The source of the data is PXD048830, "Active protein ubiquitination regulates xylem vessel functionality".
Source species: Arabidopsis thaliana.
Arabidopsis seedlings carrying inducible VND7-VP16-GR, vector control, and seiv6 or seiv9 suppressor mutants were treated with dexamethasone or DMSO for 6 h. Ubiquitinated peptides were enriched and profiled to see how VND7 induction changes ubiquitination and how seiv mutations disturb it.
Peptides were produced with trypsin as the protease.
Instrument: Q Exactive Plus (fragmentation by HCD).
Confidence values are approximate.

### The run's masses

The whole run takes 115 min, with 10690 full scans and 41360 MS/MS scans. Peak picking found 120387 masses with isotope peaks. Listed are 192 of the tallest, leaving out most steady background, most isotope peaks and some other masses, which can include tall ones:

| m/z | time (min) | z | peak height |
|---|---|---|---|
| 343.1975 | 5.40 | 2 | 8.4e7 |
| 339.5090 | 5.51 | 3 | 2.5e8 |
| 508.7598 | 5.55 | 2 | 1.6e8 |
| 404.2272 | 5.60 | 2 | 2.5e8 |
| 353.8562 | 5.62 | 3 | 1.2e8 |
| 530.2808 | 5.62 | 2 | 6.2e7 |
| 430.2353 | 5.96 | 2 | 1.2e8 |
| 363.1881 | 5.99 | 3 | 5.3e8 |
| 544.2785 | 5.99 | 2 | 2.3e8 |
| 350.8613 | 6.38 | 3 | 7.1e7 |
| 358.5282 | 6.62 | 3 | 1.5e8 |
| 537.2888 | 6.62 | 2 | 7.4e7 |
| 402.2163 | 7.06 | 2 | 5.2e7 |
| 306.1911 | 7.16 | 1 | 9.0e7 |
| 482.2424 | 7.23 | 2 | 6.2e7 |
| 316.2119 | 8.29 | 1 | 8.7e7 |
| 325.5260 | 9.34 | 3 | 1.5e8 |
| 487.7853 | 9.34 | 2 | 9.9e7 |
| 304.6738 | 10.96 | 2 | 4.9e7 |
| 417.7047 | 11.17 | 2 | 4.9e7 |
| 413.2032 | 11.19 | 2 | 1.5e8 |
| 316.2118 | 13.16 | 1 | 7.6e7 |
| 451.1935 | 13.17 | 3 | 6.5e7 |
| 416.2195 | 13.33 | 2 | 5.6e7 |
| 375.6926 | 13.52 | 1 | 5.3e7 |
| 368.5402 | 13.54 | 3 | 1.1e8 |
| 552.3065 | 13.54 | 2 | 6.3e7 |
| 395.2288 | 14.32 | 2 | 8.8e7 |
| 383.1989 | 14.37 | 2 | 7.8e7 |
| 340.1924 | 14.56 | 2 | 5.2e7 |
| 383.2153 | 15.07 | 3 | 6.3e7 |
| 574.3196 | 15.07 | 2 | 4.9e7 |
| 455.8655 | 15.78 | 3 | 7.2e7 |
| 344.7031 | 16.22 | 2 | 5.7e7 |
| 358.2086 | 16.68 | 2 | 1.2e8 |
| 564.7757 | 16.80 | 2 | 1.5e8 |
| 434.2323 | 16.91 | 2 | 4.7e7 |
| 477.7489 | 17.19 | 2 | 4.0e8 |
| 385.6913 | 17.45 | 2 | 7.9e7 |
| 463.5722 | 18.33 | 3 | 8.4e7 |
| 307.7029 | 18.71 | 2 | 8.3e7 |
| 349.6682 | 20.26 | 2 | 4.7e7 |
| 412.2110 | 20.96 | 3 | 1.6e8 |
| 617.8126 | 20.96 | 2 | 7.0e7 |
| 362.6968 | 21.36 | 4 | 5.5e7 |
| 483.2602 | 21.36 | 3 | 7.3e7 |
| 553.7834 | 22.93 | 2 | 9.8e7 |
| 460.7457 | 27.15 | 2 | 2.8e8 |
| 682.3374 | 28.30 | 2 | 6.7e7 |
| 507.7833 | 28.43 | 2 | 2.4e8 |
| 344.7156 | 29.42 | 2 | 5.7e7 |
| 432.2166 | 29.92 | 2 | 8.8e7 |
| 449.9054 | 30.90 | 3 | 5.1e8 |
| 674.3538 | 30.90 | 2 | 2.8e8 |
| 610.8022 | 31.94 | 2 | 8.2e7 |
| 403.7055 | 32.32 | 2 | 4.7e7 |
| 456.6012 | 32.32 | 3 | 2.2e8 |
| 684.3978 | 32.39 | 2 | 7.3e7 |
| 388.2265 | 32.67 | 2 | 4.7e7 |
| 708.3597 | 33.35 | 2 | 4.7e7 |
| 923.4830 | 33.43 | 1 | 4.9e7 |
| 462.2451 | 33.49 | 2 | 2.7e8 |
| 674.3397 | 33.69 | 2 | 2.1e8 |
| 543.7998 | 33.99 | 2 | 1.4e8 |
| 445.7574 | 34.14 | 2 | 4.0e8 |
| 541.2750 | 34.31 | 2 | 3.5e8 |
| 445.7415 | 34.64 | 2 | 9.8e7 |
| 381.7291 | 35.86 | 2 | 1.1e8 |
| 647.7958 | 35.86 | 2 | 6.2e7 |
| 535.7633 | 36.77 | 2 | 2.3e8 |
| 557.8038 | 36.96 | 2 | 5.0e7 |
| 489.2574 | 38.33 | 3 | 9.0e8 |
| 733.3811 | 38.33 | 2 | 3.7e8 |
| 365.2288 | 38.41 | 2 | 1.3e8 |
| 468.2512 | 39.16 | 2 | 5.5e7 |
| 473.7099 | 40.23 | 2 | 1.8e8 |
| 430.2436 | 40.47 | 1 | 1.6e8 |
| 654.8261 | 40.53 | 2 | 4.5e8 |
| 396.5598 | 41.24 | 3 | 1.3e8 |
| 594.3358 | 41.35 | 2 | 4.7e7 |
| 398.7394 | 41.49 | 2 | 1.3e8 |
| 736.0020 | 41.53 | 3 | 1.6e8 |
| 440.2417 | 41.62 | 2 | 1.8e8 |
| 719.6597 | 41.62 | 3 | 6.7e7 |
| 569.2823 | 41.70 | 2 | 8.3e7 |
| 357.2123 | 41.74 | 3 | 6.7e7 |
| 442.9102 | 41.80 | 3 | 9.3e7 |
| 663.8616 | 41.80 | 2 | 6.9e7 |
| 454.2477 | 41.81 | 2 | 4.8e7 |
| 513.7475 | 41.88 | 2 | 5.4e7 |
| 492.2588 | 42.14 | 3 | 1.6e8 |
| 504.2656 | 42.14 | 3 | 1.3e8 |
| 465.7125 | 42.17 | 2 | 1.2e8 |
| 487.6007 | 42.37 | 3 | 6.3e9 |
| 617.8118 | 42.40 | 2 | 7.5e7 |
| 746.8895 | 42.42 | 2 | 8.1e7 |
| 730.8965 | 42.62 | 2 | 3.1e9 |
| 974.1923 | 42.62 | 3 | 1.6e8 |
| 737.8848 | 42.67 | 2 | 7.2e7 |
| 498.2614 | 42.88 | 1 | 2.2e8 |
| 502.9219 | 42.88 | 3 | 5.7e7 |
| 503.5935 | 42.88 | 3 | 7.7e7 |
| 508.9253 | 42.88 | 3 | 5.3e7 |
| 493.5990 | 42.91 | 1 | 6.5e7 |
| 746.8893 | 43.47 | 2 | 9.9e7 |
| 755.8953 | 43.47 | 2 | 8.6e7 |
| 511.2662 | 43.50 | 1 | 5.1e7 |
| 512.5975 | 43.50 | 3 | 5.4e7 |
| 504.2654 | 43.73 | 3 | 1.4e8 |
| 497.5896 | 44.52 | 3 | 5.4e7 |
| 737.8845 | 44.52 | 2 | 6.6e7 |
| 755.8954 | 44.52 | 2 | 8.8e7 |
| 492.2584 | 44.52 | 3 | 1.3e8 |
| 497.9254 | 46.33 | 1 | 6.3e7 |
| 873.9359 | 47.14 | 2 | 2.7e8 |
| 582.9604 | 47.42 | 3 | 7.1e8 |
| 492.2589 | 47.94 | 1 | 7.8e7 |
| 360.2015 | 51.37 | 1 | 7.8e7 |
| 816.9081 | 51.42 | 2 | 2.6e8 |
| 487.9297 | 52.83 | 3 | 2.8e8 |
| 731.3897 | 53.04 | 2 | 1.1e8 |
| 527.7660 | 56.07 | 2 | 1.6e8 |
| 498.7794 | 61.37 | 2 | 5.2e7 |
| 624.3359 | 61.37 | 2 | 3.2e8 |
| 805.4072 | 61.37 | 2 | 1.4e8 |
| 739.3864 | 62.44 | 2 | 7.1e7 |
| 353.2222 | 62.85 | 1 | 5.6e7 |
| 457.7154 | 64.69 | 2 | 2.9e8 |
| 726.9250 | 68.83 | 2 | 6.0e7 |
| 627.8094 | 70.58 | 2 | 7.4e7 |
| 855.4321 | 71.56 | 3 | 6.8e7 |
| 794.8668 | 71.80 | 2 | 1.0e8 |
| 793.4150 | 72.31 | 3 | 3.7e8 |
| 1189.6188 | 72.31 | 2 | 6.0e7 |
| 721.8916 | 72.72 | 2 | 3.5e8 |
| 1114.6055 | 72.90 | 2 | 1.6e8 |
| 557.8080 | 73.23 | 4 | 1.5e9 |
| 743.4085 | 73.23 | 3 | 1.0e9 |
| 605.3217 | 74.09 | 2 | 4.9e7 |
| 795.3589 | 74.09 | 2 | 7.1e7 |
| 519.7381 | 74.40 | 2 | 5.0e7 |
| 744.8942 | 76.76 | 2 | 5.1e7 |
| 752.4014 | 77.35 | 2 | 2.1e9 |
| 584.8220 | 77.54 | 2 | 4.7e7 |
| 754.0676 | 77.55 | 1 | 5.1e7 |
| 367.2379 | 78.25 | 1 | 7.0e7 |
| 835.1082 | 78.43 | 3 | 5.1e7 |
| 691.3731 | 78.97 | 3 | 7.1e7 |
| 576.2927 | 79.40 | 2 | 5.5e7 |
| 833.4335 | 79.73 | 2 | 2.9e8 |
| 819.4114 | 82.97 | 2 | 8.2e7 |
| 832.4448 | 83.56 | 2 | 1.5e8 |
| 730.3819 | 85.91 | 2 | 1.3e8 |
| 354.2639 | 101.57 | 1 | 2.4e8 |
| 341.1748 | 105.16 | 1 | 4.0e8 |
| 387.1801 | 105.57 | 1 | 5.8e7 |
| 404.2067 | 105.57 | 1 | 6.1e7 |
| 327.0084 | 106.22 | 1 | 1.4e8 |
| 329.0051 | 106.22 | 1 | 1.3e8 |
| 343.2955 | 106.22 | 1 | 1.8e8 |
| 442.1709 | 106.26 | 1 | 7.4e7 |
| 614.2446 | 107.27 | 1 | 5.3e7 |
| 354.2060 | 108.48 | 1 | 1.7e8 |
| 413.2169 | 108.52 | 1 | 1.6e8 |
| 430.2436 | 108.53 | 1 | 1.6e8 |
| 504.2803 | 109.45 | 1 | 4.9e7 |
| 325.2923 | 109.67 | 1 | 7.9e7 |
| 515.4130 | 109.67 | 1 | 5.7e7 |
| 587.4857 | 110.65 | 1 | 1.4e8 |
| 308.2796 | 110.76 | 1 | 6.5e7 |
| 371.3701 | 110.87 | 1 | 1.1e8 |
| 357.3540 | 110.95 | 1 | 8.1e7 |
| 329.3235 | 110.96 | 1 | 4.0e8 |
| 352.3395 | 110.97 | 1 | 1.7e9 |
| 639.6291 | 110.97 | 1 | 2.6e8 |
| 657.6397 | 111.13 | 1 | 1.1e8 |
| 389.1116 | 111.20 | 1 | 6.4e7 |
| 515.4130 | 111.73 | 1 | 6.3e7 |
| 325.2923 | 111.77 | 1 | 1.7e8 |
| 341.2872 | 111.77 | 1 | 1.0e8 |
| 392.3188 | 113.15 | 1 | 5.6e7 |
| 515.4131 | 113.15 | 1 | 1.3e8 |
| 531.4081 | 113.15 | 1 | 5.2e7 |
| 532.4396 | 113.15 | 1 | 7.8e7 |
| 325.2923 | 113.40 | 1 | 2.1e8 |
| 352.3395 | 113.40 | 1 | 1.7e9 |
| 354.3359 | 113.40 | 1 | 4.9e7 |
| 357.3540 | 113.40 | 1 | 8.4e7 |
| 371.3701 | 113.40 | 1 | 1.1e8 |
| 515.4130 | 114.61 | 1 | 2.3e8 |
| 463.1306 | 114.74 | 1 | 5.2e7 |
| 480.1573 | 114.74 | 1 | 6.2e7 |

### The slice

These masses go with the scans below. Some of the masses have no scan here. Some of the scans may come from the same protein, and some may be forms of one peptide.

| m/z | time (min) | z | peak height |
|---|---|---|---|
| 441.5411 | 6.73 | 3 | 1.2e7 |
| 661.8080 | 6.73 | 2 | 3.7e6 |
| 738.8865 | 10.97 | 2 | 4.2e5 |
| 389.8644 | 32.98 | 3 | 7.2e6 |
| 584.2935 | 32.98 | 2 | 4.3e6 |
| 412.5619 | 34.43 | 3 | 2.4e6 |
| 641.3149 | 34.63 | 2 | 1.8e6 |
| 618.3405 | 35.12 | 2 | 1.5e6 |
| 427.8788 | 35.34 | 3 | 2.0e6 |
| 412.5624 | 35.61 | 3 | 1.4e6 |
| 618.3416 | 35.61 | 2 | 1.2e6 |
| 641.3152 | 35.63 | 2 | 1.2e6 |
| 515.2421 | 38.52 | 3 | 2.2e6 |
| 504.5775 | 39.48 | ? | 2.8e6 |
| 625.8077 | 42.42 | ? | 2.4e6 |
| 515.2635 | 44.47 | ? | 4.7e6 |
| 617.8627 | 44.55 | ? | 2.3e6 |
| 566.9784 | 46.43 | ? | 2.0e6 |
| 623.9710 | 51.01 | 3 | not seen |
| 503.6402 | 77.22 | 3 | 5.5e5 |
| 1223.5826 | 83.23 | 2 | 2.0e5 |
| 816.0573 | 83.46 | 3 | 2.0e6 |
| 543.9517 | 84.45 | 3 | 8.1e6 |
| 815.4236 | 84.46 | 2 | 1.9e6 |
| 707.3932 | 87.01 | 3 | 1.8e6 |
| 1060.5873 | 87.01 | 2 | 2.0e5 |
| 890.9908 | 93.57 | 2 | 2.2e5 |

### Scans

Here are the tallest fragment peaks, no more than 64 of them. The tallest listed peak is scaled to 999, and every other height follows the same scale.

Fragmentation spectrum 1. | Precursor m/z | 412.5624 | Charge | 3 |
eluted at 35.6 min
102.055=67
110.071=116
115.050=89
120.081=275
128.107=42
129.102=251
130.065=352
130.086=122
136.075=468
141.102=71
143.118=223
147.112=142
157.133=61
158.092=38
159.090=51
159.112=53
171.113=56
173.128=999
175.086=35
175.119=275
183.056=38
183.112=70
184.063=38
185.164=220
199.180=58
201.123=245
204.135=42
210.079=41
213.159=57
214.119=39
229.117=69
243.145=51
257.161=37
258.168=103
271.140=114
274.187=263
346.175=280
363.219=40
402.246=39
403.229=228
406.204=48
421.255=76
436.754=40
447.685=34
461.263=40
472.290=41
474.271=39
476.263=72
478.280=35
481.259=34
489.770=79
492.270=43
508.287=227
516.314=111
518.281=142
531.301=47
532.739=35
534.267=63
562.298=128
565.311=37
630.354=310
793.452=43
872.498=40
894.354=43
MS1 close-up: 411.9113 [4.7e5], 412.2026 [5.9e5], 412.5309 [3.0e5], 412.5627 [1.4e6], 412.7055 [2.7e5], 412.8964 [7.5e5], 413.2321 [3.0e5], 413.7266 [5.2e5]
Matched peaks: 102.06 (imm E); 136.08 (imm Y); 158.09 (y1-NH3); 173.13 (a2); 175.12 (y1); 183.11 (b2-H2O); 201.12 (b2); 229.12 (EV internal); 257.16 (y2-NH3); 274.19 (y2); 346.18 (b3-H2O); 403.23 (y3); 436.75 (y6(2+)); 516.31 (y4); 518.28 (y7(2+)); 630.35 (y5); 872.50 (y6)
Candidate peptides:
* SIYK(gg)NLEVR: secure
Protein: Cystine lyase CORI3 (CORI3, Q9SUR6)

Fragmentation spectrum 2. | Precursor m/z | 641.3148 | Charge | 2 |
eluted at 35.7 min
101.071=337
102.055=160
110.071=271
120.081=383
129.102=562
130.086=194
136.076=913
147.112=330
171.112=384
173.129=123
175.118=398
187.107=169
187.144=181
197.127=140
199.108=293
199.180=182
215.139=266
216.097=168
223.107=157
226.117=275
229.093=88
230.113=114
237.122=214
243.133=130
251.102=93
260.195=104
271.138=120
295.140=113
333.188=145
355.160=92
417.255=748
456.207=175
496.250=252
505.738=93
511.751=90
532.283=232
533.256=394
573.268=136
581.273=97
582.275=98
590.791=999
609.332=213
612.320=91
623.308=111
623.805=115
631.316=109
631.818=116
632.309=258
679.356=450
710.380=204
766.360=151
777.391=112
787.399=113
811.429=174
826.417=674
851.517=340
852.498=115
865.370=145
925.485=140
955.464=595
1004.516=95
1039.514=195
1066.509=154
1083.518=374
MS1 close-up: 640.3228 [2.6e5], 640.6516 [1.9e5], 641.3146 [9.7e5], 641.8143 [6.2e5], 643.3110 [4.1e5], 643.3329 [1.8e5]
Matched peaks: 101.07 (imm Q); 102.06 (imm E); 120.08 (imm F); 171.11 (a2); 175.12 (y1); 199.11 (b2); 226.12 (PQ internal); 355.16 (PQE internal); 417.26 (y2); 456.21 (b4); 532.28 (y3); 533.26 (y7-H2O(2+)); 582.28 (y8-NH3(2+)); 590.79 (y8(2+)); 632.31 (p-H2O(2+)); 679.36 (y4); 826.42 (y5); 865.37 (b7); 955.46 (y6); 1083.52 (y7)
Candidate peptides:
* TPQEFFDK(gg)R: secure
Protein: Cystine lyase CORI3 (CORI3, Q9SUR6)

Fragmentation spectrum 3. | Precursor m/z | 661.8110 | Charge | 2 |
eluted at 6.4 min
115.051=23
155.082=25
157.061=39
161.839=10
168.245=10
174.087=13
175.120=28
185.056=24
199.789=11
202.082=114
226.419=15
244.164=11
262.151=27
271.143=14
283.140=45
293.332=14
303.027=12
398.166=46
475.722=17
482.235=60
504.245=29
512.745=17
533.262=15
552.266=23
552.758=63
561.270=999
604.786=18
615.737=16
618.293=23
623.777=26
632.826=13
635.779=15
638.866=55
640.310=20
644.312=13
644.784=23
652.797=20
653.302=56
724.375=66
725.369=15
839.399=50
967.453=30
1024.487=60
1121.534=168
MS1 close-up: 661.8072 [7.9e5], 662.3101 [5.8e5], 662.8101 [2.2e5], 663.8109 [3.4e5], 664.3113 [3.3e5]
Matched peaks: 155.08 (PG internal); 174.09 (a2); 175.12 (y1); 185.06 (b2-NH3); 202.08 (b2); 262.15 (y2); 271.14 (a3); 283.14 (PGQ internal); 398.17 (PGQD internal); 475.72 (y7-NH3(2+)); 482.24 (y4); 512.75 (y8(2+)); 552.27 (y9-H2O(2+)); 552.76 (y9-NH3(2+)); 561.27 (y9(2+)); 618.29 (y10(2+)); 652.80 (p-H2O(2+)); 653.30 (p-NH3(2+)); 724.38 (y5); 839.40 (y6); 967.45 (y7); 1024.49 (y8); 1121.53 (y9)
Candidate peptides:
* SNPGQDK(gg)GYSR: secure
Protein: Putative clathrin assembly protein At2g01600 (At2g01600, Q8LBH2)

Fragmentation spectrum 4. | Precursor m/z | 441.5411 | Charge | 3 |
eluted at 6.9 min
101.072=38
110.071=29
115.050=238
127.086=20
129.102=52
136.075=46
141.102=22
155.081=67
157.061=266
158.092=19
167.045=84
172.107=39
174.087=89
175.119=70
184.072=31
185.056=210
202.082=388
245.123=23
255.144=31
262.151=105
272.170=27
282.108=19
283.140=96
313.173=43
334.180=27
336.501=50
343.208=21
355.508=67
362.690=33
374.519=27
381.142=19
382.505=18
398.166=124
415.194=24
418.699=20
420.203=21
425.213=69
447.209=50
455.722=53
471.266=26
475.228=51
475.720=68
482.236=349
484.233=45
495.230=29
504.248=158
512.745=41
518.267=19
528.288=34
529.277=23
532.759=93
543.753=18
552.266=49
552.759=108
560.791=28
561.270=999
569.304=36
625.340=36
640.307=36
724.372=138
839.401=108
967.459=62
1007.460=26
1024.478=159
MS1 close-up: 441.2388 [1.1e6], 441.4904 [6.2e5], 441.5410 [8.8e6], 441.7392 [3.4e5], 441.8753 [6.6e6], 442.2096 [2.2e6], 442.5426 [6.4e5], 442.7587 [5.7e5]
Same neutral mass as scan 3, in a different charge state and at about the same time. Recurring here: that scan's y2, y4, y5, y6, y7, y8, y8(2+) and y9(2+).
Matched peaks: 101.07 (imm Q); 127.09 (PG-CO internal); 136.08 (imm Y); 155.08 (PG internal); 158.09 (y1-NH3); 174.09 (a2); 175.12 (y1); 184.07 (b2-H2O); 185.06 (b2-NH3); 202.08 (b2); 245.12 (y2-NH3); 262.15 (y2); 282.11 (b3-NH3); 283.14 (PGQ internal); 362.69 (y5(2+)); 374.52 (y9(3+)); 398.17 (PGQD internal); 415.19 (DK(gg)G internal); 420.20 (y6(2+)); 425.21 (y3); 475.23 (y7-H2O(2+)); 475.72 (y7-NH3(2+)); 482.24 (y4); 484.23 (y7(2+)); 512.75 (y8(2+)); 552.27 (y9-H2O(2+)); 552.76 (y9-NH3(2+)); 561.27 (y9(2+)); 640.31 (PGQDK(gg) internal); 724.37 (y5); 839.40 (y6); 967.46 (y7); 1007.46 (y8-NH3); 1024.48 (y8)
Candidate peptides:
* SNPGQDK(gg)GYSR: secure
Protein: Putative clathrin assembly protein At2g01600 (At2g01600, Q8LBH2)

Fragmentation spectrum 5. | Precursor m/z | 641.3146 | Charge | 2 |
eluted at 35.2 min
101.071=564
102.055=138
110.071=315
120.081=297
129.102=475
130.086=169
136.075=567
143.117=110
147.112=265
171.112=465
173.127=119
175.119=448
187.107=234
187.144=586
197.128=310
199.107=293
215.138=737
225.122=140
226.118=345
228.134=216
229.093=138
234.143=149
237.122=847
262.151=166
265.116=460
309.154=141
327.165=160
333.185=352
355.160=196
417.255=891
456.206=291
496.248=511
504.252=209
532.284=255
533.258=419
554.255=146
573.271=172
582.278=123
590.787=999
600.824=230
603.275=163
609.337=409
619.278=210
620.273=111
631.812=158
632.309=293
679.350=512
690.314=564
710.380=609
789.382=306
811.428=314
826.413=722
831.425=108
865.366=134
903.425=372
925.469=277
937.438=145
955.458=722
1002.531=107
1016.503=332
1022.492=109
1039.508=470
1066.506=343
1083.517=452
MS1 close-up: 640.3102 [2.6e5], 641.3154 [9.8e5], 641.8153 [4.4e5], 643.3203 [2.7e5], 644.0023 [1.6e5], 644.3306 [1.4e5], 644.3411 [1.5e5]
Same precursor as scan 2. Shared peaks include scan 2's y1, y2, y3, y4, y5, y6, y7 and y8(2+).
Matched peaks: 101.07 (imm Q); 102.06 (imm E); 120.08 (imm F); 171.11 (a2); 175.12 (y1); 199.11 (b2); 309.15 (b3-H2O); 327.17 (b3); 355.16 (PQE internal); 417.26 (y2); 456.21 (b4); 532.28 (y3); 533.26 (y7-H2O(2+)); 554.26 (b8(2+)); 582.28 (y8-NH3(2+)); 590.79 (y8(2+)); 603.28 (b5); 632.31 (p-H2O(2+)); 679.35 (y4); 826.41 (y5); 865.37 (b7); 955.46 (y6); 1083.52 (y7)
Candidate peptides:
* TPQEFFDK(gg)R: secure
Protein: Cystine lyase CORI3 (CORI3, Q9SUR6)

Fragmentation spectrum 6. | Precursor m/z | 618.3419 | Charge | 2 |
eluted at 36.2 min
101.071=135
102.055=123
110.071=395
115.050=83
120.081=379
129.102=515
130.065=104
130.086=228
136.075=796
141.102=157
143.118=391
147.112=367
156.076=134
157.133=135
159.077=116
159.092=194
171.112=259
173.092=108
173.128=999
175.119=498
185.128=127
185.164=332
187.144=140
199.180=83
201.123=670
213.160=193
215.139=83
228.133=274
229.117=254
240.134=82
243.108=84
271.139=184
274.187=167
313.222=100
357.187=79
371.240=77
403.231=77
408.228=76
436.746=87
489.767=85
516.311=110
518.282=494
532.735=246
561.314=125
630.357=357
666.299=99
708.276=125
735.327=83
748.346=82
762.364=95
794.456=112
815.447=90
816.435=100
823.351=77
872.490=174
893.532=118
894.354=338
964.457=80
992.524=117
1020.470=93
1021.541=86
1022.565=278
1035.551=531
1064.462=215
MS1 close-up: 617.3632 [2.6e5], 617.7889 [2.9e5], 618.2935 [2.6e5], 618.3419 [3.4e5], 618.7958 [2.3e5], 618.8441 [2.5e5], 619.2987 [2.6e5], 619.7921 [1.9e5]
Same neutral mass as scan 1, at another charge. Shared peaks include that scan's y1, y2, y3, y4, y5, y6, y6(2+) and y7(2+).
Matched peaks: 102.06 (imm E); 136.08 (imm Y); 173.13 (a2); 175.12 (y1); 201.12 (b2); 274.19 (y2); 403.23 (y3); 408.23 (b6-H2O(2+)); 436.75 (y6(2+)); 516.31 (y4); 518.28 (y7(2+)); 630.36 (y5); 815.45 (b6-H2O); 816.44 (b6-NH3); 872.49 (y6); 1035.55 (y7)
Candidate peptides:
* SIYK(gg)NLEVR: secure
Protein: Cystine lyase CORI3 (CORI3, Q9SUR6)

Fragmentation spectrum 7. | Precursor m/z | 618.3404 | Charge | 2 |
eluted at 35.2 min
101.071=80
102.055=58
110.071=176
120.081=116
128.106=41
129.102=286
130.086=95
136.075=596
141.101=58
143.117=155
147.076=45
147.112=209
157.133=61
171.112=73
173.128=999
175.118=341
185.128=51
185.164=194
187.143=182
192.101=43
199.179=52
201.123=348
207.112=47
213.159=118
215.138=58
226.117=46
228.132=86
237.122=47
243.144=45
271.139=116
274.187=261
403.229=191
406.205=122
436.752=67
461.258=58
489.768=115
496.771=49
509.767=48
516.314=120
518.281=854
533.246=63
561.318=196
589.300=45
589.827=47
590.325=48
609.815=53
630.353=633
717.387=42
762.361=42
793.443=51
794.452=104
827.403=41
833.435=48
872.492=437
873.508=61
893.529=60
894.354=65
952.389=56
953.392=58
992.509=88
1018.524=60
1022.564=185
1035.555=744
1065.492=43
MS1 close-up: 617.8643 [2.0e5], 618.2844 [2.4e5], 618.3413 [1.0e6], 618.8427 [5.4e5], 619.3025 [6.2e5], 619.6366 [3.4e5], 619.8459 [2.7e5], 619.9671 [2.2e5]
Same neutral mass as scan 1, at another charge and at about the same time. Recurring here: scan 1's y1, y2, y3, y4, y5, y6, y6(2+) and y7(2+).
Matched peaks: 102.06 (imm E); 136.08 (imm Y); 173.13 (a2); 175.12 (y1); 201.12 (b2); 228.13 (NL internal); 274.19 (y2); 403.23 (y3); 406.21 (YK(gg) internal); 436.75 (y6(2+)); 509.77 (y7-NH3(2+)); 516.31 (y4); 518.28 (y7(2+)); 589.30 (b4-NH3); 630.35 (y5); 872.49 (y6); 1018.52 (y7-NH3); 1035.56 (y7)
Candidate peptides:
* SIYK(gg)NLEVR: secure
Protein: Cystine lyase CORI3 (CORI3, Q9SUR6)

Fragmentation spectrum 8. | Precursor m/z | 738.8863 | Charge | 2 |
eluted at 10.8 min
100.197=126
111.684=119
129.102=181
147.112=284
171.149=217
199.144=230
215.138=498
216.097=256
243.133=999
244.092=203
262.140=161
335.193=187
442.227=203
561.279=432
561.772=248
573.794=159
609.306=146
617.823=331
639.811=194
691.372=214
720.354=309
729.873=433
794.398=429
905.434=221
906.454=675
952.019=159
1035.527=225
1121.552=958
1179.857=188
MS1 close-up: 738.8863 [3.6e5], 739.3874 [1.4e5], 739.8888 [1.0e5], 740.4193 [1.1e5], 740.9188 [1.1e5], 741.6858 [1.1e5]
Matched peaks: 129.10 (y1-H2O); 147.11 (y1); 215.14 (a2); 216.10 (SQ internal); 243.13 (b2); 335.19 (y3); 561.28 (y9(2+)); 609.31 (y10-NH3(2+)); 617.82 (y10(2+)); 691.37 (y5); 729.87 (p-H2O(2+)); 906.45 (y7); 1121.55 (y9)
Candidate peptides:
* ELISQSQNK(gg)STK: probable
Protein: Ferric reduction oxidase 4 (FRO4, Q8W110)

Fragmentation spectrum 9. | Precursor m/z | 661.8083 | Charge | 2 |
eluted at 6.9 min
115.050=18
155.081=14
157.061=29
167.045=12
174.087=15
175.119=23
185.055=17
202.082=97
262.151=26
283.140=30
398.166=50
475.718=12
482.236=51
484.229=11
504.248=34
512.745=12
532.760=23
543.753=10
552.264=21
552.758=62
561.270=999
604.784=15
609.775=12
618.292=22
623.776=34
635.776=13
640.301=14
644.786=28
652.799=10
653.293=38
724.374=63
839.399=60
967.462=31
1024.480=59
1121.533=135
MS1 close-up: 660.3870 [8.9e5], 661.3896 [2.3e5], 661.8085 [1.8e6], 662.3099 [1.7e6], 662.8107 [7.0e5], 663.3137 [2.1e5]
The same neutral mass as scan 4, at another charge and at about the same time. Shared peaks include that scan's y4, y5, y6, y7, y7(2+), y8, y8(2+) and y9(2+).
Matched peaks: 155.08 (PG internal); 174.09 (a2); 175.12 (y1); 185.06 (b2-NH3); 202.08 (b2); 262.15 (y2); 283.14 (PGQ internal); 398.17 (PGQD internal); 475.72 (y7-NH3(2+)); 482.24 (y4); 484.23 (y7(2+)); 512.75 (y8(2+)); 552.26 (y9-H2O(2+)); 552.76 (y9-NH3(2+)); 561.27 (y9(2+)); 609.78 (y10-NH3(2+)); 618.29 (y10(2+)); 640.30 (PGQDK(gg) internal); 652.80 (p-H2O(2+)); 653.29 (p-NH3(2+)); 724.37 (y5); 839.40 (y6); 967.46 (y7); 1024.48 (y8); 1121.53 (y9)
Candidate peptides:
* SNPGQDK(gg)GYSR: secure
Protein: Putative clathrin assembly protein At2g01600 (At2g01600, Q8LBH2)

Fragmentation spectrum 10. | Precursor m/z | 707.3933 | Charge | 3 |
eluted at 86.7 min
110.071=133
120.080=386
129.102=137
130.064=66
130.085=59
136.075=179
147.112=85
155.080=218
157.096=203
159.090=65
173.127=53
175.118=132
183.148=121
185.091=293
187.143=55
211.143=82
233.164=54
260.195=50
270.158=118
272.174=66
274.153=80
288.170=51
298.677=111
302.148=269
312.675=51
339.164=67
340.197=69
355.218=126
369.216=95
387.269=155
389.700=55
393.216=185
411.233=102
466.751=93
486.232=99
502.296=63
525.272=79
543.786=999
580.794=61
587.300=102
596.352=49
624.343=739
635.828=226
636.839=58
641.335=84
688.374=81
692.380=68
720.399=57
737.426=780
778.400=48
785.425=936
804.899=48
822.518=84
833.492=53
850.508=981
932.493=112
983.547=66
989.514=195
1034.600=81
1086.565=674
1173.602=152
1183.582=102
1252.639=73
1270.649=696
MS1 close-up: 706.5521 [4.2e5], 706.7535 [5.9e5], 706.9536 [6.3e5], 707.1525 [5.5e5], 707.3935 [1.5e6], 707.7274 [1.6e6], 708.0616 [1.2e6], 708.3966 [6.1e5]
Matched peaks: 120.08 (imm F); 155.08 (PG internal); 157.10 (PS-CO internal); 159.09 (imm W); 175.12 (y1); 183.15 (LP-CO internal); 185.09 (PS internal); 211.14 (LP internal); 302.15 (PGF internal); 312.68 (b5(2+)); 339.16 (PSPG internal); 340.20 (b2); 369.22 (b6(2+)); 387.27 (y3); 393.22 (y6(2+)); 411.23 (b3); 466.75 (y7(2+)); 486.23 (PSPGF internal); 502.30 (y4); 525.27 (b4); 543.79 (y9(2+)); 587.30 (y10(2+)); 596.35 (a5); 624.34 (b5); 635.83 (y11(2+)); 688.37 (y5); 720.40 (b6-NH3); 737.43 (b6); 785.43 (y6); 822.52 (a7); 850.51 (b7); 932.49 (y7); 989.51 (y8); 1034.60 (b9); 1086.57 (y9); 1173.60 (y10); 1252.64 (y11-H2O); 1270.65 (y11)
Candidate peptides:
* PK(gg)ANVLLPSPGFPWDLVR: secure
Protein: Cystine lyase CORI3 (CORI3, Q9SUR6)

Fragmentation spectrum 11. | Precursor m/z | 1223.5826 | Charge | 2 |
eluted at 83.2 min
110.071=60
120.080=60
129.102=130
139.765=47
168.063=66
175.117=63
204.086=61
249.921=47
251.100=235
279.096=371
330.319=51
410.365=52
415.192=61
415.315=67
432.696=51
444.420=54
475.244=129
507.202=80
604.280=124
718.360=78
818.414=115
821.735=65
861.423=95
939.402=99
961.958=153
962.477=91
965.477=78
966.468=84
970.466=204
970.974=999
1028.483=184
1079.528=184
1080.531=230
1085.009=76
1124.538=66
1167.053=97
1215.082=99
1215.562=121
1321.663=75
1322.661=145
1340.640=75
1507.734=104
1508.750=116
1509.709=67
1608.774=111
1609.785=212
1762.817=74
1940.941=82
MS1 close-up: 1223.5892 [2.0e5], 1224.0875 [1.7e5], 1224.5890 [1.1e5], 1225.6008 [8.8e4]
Matched peaks: 120.08 (imm F); 129.10 (y1-H2O); 251.10 (a2); 279.10 (b2); 475.24 (y4); 507.20 (b4); 604.28 (y5); 818.41 (y7); 939.40 (b8); 961.96 (y15-NH3(2+)); 965.48 (y8); 970.47 (y15(2+)); 1079.53 (y9); 1080.53 (y9+i); 1321.66 (y10); 1507.73 (y11); 1608.77 (y12); 1609.79 (y12+i)
Candidate peptides:
* DYIDPSFTWK(gg)NFTLEEQAK: secure
Protein: Bifunctional dTDP-4-dehydrorhamnose 3,5-epimerase/dTDP-4-dehydrorhamnose reductase (NRS/ER, Q9LQ04)

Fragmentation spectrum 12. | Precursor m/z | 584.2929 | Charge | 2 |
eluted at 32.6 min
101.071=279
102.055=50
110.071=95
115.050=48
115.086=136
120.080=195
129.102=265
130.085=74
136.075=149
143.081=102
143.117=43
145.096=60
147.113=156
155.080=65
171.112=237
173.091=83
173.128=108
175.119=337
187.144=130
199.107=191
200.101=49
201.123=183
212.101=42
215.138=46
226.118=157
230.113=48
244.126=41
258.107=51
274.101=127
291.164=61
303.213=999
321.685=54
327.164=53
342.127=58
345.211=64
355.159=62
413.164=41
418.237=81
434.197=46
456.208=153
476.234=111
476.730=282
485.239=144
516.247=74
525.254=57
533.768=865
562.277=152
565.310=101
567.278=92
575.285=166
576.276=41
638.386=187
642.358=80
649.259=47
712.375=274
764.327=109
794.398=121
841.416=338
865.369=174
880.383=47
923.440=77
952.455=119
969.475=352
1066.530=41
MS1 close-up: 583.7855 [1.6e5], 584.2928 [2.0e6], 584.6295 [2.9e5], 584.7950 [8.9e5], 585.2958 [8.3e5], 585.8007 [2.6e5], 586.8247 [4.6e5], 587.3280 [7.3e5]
Relative to scan 5, the neutral mass is about 114.04 Da lighter. Recurring here: that scan's b2, b3, b4, b7 and y1. Moved by the same mass: scan 5's y2 to 303.21, y3 to 418.24, y4 to 565.31, y5 to 712.38, y6 to 841.42.
Matched peaks: 101.07 (imm Q); 102.06 (imm E); 120.08 (imm F); 171.11 (a2); 175.12 (y1); 199.11 (b2); 226.12 (PQ internal); 230.11 (QE-CO internal); 244.13 (DK internal); 258.11 (QE internal); 303.21 (y2); 327.16 (b3); 355.16 (PQE internal); 418.24 (y3); 456.21 (b4); 476.23 (y7-H2O(2+)); 476.73 (y7-NH3(2+)); 485.24 (y7(2+)); 525.25 (y8-NH3(2+)); 533.77 (y8(2+)); 565.31 (y4); 575.29 (p-H2O(2+)); 712.38 (y5); 764.33 (PQEFFD internal); 841.42 (y6); 865.37 (b7); 952.46 (y7-NH3); 969.48 (y7); 1066.53 (y8)
Candidate peptides:
* TPQEFFDKR: secure
Protein: Cystine lyase CORI3 (CORI3, Q9SUR6)

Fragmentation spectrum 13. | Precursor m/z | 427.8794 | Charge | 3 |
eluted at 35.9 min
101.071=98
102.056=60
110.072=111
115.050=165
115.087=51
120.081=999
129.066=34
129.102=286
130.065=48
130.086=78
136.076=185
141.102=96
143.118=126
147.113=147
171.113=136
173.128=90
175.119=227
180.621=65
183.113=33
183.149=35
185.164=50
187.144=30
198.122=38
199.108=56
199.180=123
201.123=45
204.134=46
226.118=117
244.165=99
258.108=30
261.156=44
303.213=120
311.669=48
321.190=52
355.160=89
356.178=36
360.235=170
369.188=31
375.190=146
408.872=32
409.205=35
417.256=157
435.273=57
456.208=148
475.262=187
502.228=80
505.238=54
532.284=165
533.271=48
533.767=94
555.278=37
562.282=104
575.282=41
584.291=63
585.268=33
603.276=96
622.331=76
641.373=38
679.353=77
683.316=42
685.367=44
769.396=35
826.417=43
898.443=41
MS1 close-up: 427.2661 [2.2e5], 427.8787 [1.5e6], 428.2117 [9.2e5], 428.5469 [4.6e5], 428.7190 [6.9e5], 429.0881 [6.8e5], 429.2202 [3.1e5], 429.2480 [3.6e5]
The same neutral mass as scan 2, at another charge and at about the same time. Shared peaks include that scan's b2, b4, y1, y2, y3, y4 and y5.
Matched peaks: 101.07 (imm Q); 102.06 (imm E); 120.08 (imm F); 171.11 (a2); 175.12 (y1); 199.11 (b2); 355.16 (PQE internal); 417.26 (y2); 456.21 (b4); 502.23 (PQEF internal); 505.24 (FDK(gg) internal); 532.28 (y3); 575.28 (a5); 585.27 (b5-H2O); 603.28 (b5); 679.35 (y4); 826.42 (y5)
Candidate peptides:
* TPQEFFDK(gg)R: secure
Protein: Cystine lyase CORI3 (CORI3, Q9SUR6)

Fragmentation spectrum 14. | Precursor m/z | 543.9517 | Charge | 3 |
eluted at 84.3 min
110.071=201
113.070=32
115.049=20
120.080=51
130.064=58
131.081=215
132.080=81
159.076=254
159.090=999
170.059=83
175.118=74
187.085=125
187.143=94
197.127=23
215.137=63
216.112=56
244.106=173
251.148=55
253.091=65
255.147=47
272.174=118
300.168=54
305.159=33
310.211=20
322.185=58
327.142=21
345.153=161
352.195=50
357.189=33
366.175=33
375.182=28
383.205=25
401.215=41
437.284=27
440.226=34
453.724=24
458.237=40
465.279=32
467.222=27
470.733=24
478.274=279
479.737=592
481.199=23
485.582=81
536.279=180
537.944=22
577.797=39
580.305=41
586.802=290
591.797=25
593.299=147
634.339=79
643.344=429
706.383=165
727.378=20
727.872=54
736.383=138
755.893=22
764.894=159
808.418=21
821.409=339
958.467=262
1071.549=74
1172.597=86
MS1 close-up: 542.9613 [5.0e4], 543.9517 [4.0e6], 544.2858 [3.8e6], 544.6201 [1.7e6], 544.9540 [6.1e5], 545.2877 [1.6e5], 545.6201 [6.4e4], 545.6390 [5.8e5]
Matched peaks: 110.07 (imm H); 120.08 (imm F); 131.08 (a2); 159.08 (b2); 159.09 (imm W); 175.12 (y1); 187.14 (LT-CO internal); 197.13 (LT-H2O internal); 215.14 (LT internal); 216.11 (GW-CO internal); 244.11 (GW internal); 251.15 (LH internal); 253.09 (HD internal); 272.17 (WL-CO internal); 300.17 (WL internal); 305.16 (y2-NH3); 322.19 (y2); 327.14 (b3-H2O); 345.15 (b3); 352.20 (TLH internal); 357.19 (GWL internal); 366.18 (LHD internal); 383.21 (WLT-H2O internal); 401.22 (WLT internal); 440.23 (b4-H2O); 453.72 (b8-H2O(2+)); 458.24 (b4); 465.28 (LTLH internal); 467.22 (TLHD internal); 470.73 (y8-H2O(2+)); 478.27 (y4); 479.74 (y8(2+)); 481.20 (HDLD internal); 536.28 (y9(2+)); 537.94 (p-H2O(3+)); 577.80 (y10-H2O(2+)); 586.80 (y10(2+)); 593.30 (y5); 634.34 (y11-H2O(2+)); 643.34 (y11(2+)); 706.38 (y6); 727.38 (y12-H2O(2+)); 727.87 (y12-NH3(2+)); 736.38 (y12(2+)); 755.89 (y13-H2O(2+)); 764.89 (y13(2+)); 821.41 (y7); 958.47 (y8); 1071.55 (y9); 1172.60 (y10)
Candidate peptides:
* TGWLTLHDLDGVFR: secure
Protein: Cystine lyase CORI3 (CORI3, Q9SUR6)

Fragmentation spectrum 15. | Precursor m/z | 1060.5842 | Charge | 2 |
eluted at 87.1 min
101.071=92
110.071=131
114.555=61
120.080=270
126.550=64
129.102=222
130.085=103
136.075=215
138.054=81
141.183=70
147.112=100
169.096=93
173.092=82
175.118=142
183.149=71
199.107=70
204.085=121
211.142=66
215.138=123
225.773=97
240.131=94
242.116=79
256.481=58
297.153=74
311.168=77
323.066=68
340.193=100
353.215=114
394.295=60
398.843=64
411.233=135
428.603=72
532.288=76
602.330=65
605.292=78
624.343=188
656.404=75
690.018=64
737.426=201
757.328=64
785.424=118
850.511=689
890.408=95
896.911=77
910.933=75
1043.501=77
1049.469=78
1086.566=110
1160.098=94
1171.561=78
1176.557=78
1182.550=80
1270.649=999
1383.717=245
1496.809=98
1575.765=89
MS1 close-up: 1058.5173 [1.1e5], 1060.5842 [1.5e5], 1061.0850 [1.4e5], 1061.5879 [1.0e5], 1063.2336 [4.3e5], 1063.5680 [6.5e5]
The same neutral mass as scan 10, at another charge and at about the same time. Recurring here: scan 10's b3, b5, b6, b7, y1, y6, y9 and y11.
Matched peaks: 120.08 (imm F); 175.12 (y1); 183.15 (LP-CO internal); 211.14 (LP internal); 340.19 (b2); 411.23 (b3); 624.34 (b5); 737.43 (b6); 785.42 (y6); 850.51 (b7); 1086.57 (y9); 1270.65 (y11); 1496.81 (y13)
Candidate peptides:
* PK(gg)ANVLLPSPGFPWDLVR: probable
Protein: Cystine lyase CORI3 (CORI3, Q9SUR6)

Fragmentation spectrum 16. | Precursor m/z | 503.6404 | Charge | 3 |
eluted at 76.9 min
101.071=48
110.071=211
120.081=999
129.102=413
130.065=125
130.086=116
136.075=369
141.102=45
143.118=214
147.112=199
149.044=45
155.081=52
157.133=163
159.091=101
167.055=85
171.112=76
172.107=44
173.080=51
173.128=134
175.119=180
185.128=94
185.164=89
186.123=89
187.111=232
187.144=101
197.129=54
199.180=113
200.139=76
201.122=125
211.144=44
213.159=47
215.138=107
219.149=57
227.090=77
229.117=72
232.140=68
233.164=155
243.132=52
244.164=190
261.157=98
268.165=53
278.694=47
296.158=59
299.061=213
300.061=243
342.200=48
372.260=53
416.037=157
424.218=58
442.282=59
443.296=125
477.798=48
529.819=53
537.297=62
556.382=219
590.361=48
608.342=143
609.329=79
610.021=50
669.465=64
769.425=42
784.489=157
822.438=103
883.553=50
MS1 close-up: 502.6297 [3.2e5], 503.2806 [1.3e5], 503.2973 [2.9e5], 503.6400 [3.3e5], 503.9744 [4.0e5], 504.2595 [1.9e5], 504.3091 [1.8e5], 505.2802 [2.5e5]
Matched peaks: 101.07 (a1); 129.10 (y1-H2O); 130.09 (y1-NH3); 147.11 (y1); 172.11 (a2); 244.16 (y2); 278.69 (y5(2+)); 296.16 (b3-NH3); 342.20 (DIL internal); 372.26 (y3); 424.22 (b4-H2O); 442.28 (y8(2+)); 443.30 (y4); 477.80 (y9(2+)); 537.30 (b5-H2O); 556.38 (y5); 608.34 (b6-H2O); 609.33 (b6-NH3); 669.47 (y6); 784.49 (y7); 822.44 (b8-H2O); 883.55 (y8)
Candidate peptides:
* QAIELAVDILAKPK: secure
Protein: Cystine lyase CORI3 (CORI3, Q9SUR6)

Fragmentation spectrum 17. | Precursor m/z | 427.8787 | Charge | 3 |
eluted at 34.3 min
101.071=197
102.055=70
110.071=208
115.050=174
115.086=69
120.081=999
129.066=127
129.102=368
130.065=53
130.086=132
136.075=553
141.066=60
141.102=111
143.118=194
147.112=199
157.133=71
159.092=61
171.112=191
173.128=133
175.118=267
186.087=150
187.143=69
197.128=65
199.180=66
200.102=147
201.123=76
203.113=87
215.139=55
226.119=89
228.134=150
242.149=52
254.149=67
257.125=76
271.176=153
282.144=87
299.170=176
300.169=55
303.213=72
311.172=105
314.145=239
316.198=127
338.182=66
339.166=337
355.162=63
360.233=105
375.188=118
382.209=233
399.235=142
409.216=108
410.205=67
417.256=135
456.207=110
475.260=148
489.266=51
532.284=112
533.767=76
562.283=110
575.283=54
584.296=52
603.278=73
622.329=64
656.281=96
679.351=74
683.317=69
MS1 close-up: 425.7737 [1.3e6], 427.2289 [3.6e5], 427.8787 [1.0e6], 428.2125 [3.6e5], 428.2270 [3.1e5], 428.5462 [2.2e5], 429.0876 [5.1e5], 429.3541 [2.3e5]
The same neutral mass as scan 5, in a different charge state. The peaks in common include that scan's b4, b5, y1, y2, y3 and y4.
Matched peaks: 101.07 (imm Q); 102.06 (imm E); 120.08 (imm F); 171.11 (a2); 175.12 (y1); 299.17 (a3); 355.16 (PQE internal); 417.26 (y2); 456.21 (b4); 532.28 (y3); 575.28 (a5); 603.28 (b5); 679.35 (y4)
Candidate peptides:
* TPQEFFDK(gg)R: secure
Protein: Cystine lyase CORI3 (CORI3, Q9SUR6)

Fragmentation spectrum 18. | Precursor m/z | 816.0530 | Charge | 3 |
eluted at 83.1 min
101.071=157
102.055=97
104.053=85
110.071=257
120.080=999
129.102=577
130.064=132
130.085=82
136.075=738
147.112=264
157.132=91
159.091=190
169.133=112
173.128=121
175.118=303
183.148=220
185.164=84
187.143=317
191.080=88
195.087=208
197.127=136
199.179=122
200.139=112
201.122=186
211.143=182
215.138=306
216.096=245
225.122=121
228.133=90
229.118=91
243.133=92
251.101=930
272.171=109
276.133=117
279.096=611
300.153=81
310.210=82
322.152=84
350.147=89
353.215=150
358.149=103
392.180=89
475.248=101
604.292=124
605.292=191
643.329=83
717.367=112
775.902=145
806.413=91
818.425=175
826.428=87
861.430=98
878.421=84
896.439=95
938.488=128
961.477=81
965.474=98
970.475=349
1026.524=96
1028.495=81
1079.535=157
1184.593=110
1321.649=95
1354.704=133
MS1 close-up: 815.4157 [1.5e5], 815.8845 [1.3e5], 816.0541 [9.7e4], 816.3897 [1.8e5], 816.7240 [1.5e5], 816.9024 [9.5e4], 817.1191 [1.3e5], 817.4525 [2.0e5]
Same neutral mass as scan 11, in a different charge state and at about the same time. Recurring here: scan 11's b2, y4, y5, y7, y8, y9, y10 and y15(2+).
Matched peaks: 101.07 (imm Q); 102.06 (imm E); 120.08 (imm F); 129.10 (y1-H2O); 130.09 (y1-NH3); 136.08 (imm Y); 147.11 (y1); 159.09 (imm W); 187.14 (TL-CO internal); 197.13 (TL-H2O internal); 200.14 (y2-H2O); 201.12 (y2-NH3); 215.14 (TL internal); 225.12 (LE-H2O internal); 229.12 (y4-H2O(2+)); 243.13 (LE internal); 251.10 (a2); 279.10 (b2); 392.18 (b3); 475.25 (y4); 604.29 (y5); 717.37 (y6); 818.43 (y7); 878.42 (y13(2+)); 961.48 (y15-H2O(2+)); 965.47 (y8); 970.48 (y15(2+)); 1079.54 (y9); 1321.65 (y10)
Candidate peptides:
* DYIDPSFTWK(gg)NFTLEEQAK: probable
Protein: Bifunctional dTDP-4-dehydrorhamnose 3,5-epimerase/dTDP-4-dehydrorhamnose reductase (NRS/ER, Q9LQ04)

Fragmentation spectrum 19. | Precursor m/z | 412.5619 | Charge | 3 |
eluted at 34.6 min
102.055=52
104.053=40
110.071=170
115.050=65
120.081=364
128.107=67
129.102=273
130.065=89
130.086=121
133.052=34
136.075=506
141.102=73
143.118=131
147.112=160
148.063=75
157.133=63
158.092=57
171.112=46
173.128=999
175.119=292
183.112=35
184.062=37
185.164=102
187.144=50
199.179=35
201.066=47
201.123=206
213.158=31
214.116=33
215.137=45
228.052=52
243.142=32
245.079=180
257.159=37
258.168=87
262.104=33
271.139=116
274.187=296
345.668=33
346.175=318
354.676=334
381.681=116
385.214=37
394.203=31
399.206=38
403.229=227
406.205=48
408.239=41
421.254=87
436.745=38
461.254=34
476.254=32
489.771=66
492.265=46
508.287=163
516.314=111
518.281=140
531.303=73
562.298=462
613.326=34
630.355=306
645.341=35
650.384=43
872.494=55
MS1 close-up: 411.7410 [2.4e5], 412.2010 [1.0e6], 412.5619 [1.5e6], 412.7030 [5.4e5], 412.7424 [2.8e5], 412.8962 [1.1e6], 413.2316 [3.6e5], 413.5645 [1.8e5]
Same precursor as scan 1. The peaks in common include scan 1's b2, y1, y2, y3, y4, y5, y6 and y7(2+).
Matched peaks: 102.06 (imm E); 136.08 (imm Y); 158.09 (y1-NH3); 173.13 (a2); 175.12 (y1); 183.11 (b2-H2O); 201.12 (b2); 257.16 (y2-NH3); 274.19 (y2); 346.18 (b3-H2O); 403.23 (y3); 406.21 (YK(gg) internal); 516.31 (y4); 518.28 (y7(2+)); 613.33 (y5-NH3); 630.36 (y5); 872.49 (y6)
Candidate peptides:
* SIYK(gg)NLEVR: secure
Protein: Cystine lyase CORI3 (CORI3, Q9SUR6)

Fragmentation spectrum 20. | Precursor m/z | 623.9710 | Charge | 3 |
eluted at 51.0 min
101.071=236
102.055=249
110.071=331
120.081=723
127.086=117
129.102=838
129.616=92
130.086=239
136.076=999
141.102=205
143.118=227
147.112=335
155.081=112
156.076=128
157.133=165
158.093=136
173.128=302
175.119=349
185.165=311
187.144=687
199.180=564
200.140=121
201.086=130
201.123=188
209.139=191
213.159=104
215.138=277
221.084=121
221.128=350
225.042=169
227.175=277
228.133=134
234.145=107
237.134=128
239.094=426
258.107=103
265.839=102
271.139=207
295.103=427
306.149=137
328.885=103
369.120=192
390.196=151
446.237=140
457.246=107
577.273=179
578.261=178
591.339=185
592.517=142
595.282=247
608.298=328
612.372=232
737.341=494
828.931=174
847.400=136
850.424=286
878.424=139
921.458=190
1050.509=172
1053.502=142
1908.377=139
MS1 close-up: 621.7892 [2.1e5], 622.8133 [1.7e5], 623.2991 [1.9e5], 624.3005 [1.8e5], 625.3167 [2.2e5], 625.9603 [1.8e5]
Matched peaks: 102.06 (a1); 120.08 (imm F); 129.10 (y1-H2O); 130.09 (y1-NH3); 136.08 (imm Y); 147.11 (y1); 390.20 (y3); 578.26 (b4); 608.30 (y5); 737.34 (y6); 850.42 (y7); 921.46 (y8); 1050.51 (y9)
Candidate peptides:
* EREYK(gg)EALEAFNEK: secure
Protein: hypothetical protein (AXX17_At3g09680, A0A384LIF9)

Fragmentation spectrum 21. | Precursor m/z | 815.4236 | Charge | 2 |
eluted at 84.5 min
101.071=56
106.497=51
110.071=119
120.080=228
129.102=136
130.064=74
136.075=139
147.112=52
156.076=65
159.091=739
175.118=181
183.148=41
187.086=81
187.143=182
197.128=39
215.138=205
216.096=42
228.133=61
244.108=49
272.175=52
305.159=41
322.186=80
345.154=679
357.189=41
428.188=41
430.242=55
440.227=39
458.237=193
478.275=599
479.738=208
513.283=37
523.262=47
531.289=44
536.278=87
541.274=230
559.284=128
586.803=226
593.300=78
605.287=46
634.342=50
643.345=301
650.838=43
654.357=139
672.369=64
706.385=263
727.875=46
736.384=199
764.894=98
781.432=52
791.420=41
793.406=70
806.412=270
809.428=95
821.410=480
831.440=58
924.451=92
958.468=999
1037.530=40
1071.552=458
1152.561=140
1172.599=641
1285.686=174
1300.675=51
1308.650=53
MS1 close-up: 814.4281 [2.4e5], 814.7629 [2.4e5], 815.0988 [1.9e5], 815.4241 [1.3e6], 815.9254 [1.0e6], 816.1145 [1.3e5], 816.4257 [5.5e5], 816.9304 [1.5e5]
The same neutral mass as scan 14, at another charge and at about the same time. The peaks in common include that scan's y8(2+), y9, y9(2+), y10, y10(2+), y11(2+), y12(2+) and y13(2+).
Matched peaks: 110.07 (imm H); 120.08 (imm F); 159.09 (imm W); 175.12 (y1); 187.14 (LT-CO internal); 197.13 (LT-H2O internal); 215.14 (LT internal); 244.11 (GW internal); 305.16 (y2-NH3); 322.19 (y2); 345.15 (b3); 357.19 (GWL internal); 430.24 (a4); 440.23 (b4-H2O); 458.24 (b4); 478.28 (y4); 479.74 (y8(2+)); 531.29 (a5); 536.28 (y9(2+)); 541.27 (b5-H2O); 559.28 (b5); 586.80 (y10(2+)); 593.30 (y5); 634.34 (y11-H2O(2+)); 643.35 (y11(2+)); 654.36 (b6-H2O); 672.37 (b6); 706.39 (y6); 727.88 (y12-NH3(2+)); 736.38 (y12(2+)); 764.89 (y13(2+)); 781.43 (a7); 791.42 (b7-H2O); 806.41 (p-H2O(2+)); 809.43 (b7); 821.41 (y7); 924.45 (b8); 958.47 (y8); 1037.53 (b9); 1071.55 (y9); 1152.56 (b10); 1172.60 (y10); 1285.69 (y11); 1308.65 (b12)
Candidate peptides:
* TGWLTLHDLDGVFR: secure
Protein: Cystine lyase CORI3 (CORI3, Q9SUR6)

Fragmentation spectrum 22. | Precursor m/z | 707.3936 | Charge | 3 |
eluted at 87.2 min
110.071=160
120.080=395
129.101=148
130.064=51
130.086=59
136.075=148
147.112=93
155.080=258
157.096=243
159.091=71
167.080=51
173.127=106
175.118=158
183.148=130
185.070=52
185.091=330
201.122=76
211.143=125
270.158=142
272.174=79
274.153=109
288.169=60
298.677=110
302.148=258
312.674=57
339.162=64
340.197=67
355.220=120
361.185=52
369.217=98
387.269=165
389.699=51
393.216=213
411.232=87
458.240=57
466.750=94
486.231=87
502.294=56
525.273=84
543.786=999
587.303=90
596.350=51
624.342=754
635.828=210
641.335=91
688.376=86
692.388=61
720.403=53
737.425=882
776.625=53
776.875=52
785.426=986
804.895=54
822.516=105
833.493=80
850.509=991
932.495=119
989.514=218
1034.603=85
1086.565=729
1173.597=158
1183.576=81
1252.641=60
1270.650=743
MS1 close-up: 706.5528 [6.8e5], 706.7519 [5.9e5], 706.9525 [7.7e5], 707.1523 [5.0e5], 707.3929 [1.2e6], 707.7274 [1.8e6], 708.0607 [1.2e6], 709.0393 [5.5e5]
The same precursor as scan 10. The peaks in common include scan 10's y7(2+), y8, y9, y9(2+), y10, y10(2+), y11 and y11(2+).
Matched peaks: 120.08 (imm F); 155.08 (PG internal); 157.10 (PS-CO internal); 159.09 (imm W); 167.08 (PS-H2O internal); 175.12 (y1); 183.15 (LP-CO internal); 185.09 (PS internal); 211.14 (LP internal); 302.15 (PGF internal); 312.67 (b5(2+)); 339.16 (PSPG internal); 340.20 (b2); 369.22 (b6(2+)); 387.27 (y3); 393.22 (y6(2+)); 411.23 (b3); 458.24 (y7-NH3(2+)); 466.75 (y7(2+)); 486.23 (PSPGF internal); 502.29 (y4); 525.27 (b4); 543.79 (y9(2+)); 587.30 (y10(2+)); 596.35 (a5); 624.34 (b5); 635.83 (y11(2+)); 688.38 (y5); 720.40 (b6-NH3); 737.43 (b6); 785.43 (y6); 822.52 (a7); 850.51 (b7); 932.50 (y7); 989.51 (y8); 1086.57 (y9); 1173.60 (y10); 1252.64 (y11-H2O); 1270.65 (y11)
Candidate peptides:
* PK(gg)ANVLLPSPGFPWDLVR: secure
Protein: Cystine lyase CORI3 (CORI3, Q9SUR6)

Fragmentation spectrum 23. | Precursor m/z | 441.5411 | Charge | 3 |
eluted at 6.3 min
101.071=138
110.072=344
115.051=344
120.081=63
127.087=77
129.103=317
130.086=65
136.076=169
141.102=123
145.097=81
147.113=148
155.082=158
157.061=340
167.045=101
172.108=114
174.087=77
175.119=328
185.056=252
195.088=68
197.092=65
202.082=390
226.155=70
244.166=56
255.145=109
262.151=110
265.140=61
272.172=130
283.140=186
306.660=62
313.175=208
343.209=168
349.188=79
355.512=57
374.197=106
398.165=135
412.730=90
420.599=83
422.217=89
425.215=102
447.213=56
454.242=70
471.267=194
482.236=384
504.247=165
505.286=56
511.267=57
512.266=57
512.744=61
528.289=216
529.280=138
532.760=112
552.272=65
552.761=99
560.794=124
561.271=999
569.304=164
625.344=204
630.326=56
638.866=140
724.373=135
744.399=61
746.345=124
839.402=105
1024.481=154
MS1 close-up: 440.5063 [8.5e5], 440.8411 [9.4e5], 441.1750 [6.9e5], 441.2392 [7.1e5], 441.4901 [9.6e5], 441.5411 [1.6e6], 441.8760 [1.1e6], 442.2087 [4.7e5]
Same precursor as scan 4. Recurring here: that scan's y2, y3, y4, y5, y6, y8, y8(2+) and y9(2+).
Matched peaks: 101.07 (imm Q); 136.08 (imm Y); 174.09 (a2); 175.12 (y1); 185.06 (b2-NH3); 202.08 (b2); 262.15 (y2); 283.14 (PGQ internal); 398.17 (PGQD internal); 425.22 (y3); 482.24 (y4); 512.74 (y8(2+)); 552.76 (y9-NH3(2+)); 561.27 (y9(2+)); 724.37 (y5); 839.40 (y6); 1024.48 (y8)
Candidate peptides:
* SNPGQDK(gg)GYSR: secure
Protein: Putative clathrin assembly protein At2g01600 (At2g01600, Q8LBH2)

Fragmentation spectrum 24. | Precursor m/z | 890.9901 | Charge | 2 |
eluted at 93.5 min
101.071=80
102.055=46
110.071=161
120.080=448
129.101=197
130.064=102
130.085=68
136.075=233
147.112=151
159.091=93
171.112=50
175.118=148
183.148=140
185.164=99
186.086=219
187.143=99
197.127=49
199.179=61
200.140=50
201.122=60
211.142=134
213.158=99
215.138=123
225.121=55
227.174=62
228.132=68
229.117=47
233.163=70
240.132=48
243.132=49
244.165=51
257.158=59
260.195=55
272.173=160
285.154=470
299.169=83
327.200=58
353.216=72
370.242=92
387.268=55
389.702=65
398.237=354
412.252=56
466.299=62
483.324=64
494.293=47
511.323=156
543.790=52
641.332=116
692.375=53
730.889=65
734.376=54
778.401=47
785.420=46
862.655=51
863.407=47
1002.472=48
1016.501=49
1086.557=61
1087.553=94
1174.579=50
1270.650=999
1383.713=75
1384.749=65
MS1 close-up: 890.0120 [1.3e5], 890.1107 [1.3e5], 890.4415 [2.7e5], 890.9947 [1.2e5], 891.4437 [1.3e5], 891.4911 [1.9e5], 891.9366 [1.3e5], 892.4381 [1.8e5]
Against scan 15, this peptide measures about 339.19 Da lighter. Recurring here: that scan's y1, y6, y9 and y11. Moved by the same mass: that scan's b5 to 285.15 (b3 here), b6 to 398.24 (b4 here), b7 to 511.32 (b5 here).
Matched peaks: 120.08 (imm F); 159.09 (imm W); 175.12 (y1); 183.15 (LP-CO internal); 185.16 (VL-CO internal); 186.09 (b2); 199.18 (LL-CO internal); 201.12 (DL-CO internal); 211.14 (LP internal); 213.16 (VL internal); 227.17 (LL internal); 229.12 (DL internal); 257.16 (a3); 285.15 (b3); 327.20 (NVL internal); 370.24 (y3-NH3); 387.27 (y3); 398.24 (b4); 483.32 (a5); 494.29 (b5-NH3); 511.32 (b5); 543.79 (y9(2+)); 692.38 (y12(2+)); 785.42 (y6); 1086.56 (y9); 1270.65 (y11); 1383.71 (y12)
Candidate peptides:
* ANVLLPSPGFPWDLVR: secure
Protein: Cystine lyase CORI3 (CORI3, Q9SUR6)

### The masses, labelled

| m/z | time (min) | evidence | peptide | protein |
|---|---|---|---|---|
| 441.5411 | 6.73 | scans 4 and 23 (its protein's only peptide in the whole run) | SNPGQDK(gg)GYSR | At2g01600 (rests on one peptide) |
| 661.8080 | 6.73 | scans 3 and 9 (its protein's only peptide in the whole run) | SNPGQDK(gg)GYSR | At2g01600 (rests on one peptide) |
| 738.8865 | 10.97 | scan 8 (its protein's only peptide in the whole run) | ELISQSQNK(gg)STK | FRO4 (rests on one peptide) |
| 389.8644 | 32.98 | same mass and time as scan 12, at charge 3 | TPQEFFDKR | CORI3 |
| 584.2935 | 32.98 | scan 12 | TPQEFFDKR | CORI3 |
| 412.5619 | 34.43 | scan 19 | SIYK(gg)NLEVR | CORI3 |
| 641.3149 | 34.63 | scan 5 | TPQEFFDK(gg)R | CORI3 |
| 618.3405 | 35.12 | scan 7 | SIYK(gg)NLEVR | CORI3 |
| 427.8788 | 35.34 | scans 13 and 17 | TPQEFFDK(gg)R | CORI3 |
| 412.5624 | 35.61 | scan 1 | SIYK(gg)NLEVR | CORI3 |
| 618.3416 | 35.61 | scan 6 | SIYK(gg)NLEVR | CORI3 |
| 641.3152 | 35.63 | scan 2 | TPQEFFDK(gg)R | CORI3 |
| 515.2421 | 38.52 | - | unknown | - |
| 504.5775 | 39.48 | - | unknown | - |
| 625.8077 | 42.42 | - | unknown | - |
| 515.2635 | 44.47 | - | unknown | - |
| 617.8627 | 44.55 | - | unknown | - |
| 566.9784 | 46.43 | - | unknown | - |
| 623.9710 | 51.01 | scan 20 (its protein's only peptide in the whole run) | EREYK(gg)EALEAFNEK | hypothetical protein (A0A384LIF9) (rests on one peptide) |
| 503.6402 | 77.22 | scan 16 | QAIELAVDILAKPK | CORI3 |
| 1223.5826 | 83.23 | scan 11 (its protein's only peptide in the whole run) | DYIDPSFTWK(gg)NFTLEEQAK | NRS/ER (rests on one peptide) |
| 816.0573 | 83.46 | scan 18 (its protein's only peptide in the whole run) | DYIDPSFTWK(gg)NFTLEEQAK | NRS/ER (rests on one peptide) |
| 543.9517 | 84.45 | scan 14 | TGWLTLHDLDGVFR | CORI3 |
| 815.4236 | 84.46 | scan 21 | TGWLTLHDLDGVFR | CORI3 |
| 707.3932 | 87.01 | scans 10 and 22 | PK(gg)ANVLLPSPGFPWDLVR | CORI3 |
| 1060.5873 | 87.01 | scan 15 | PK(gg)ANVLLPSPGFPWDLVR | CORI3 |
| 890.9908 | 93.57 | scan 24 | ANVLLPSPGFPWDLVR | CORI3 |

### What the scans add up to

- Scans 1, 2, 5, 6, 7, 10, 12, 13, 14, 15, 16, 17, 19, 21, 22 and 24: 6 peptides of Cystine lyase CORI3 (CORI3, Q9SUR6). These scans cover residues 111-149, 254-267 and 300-308 of its 422 residues.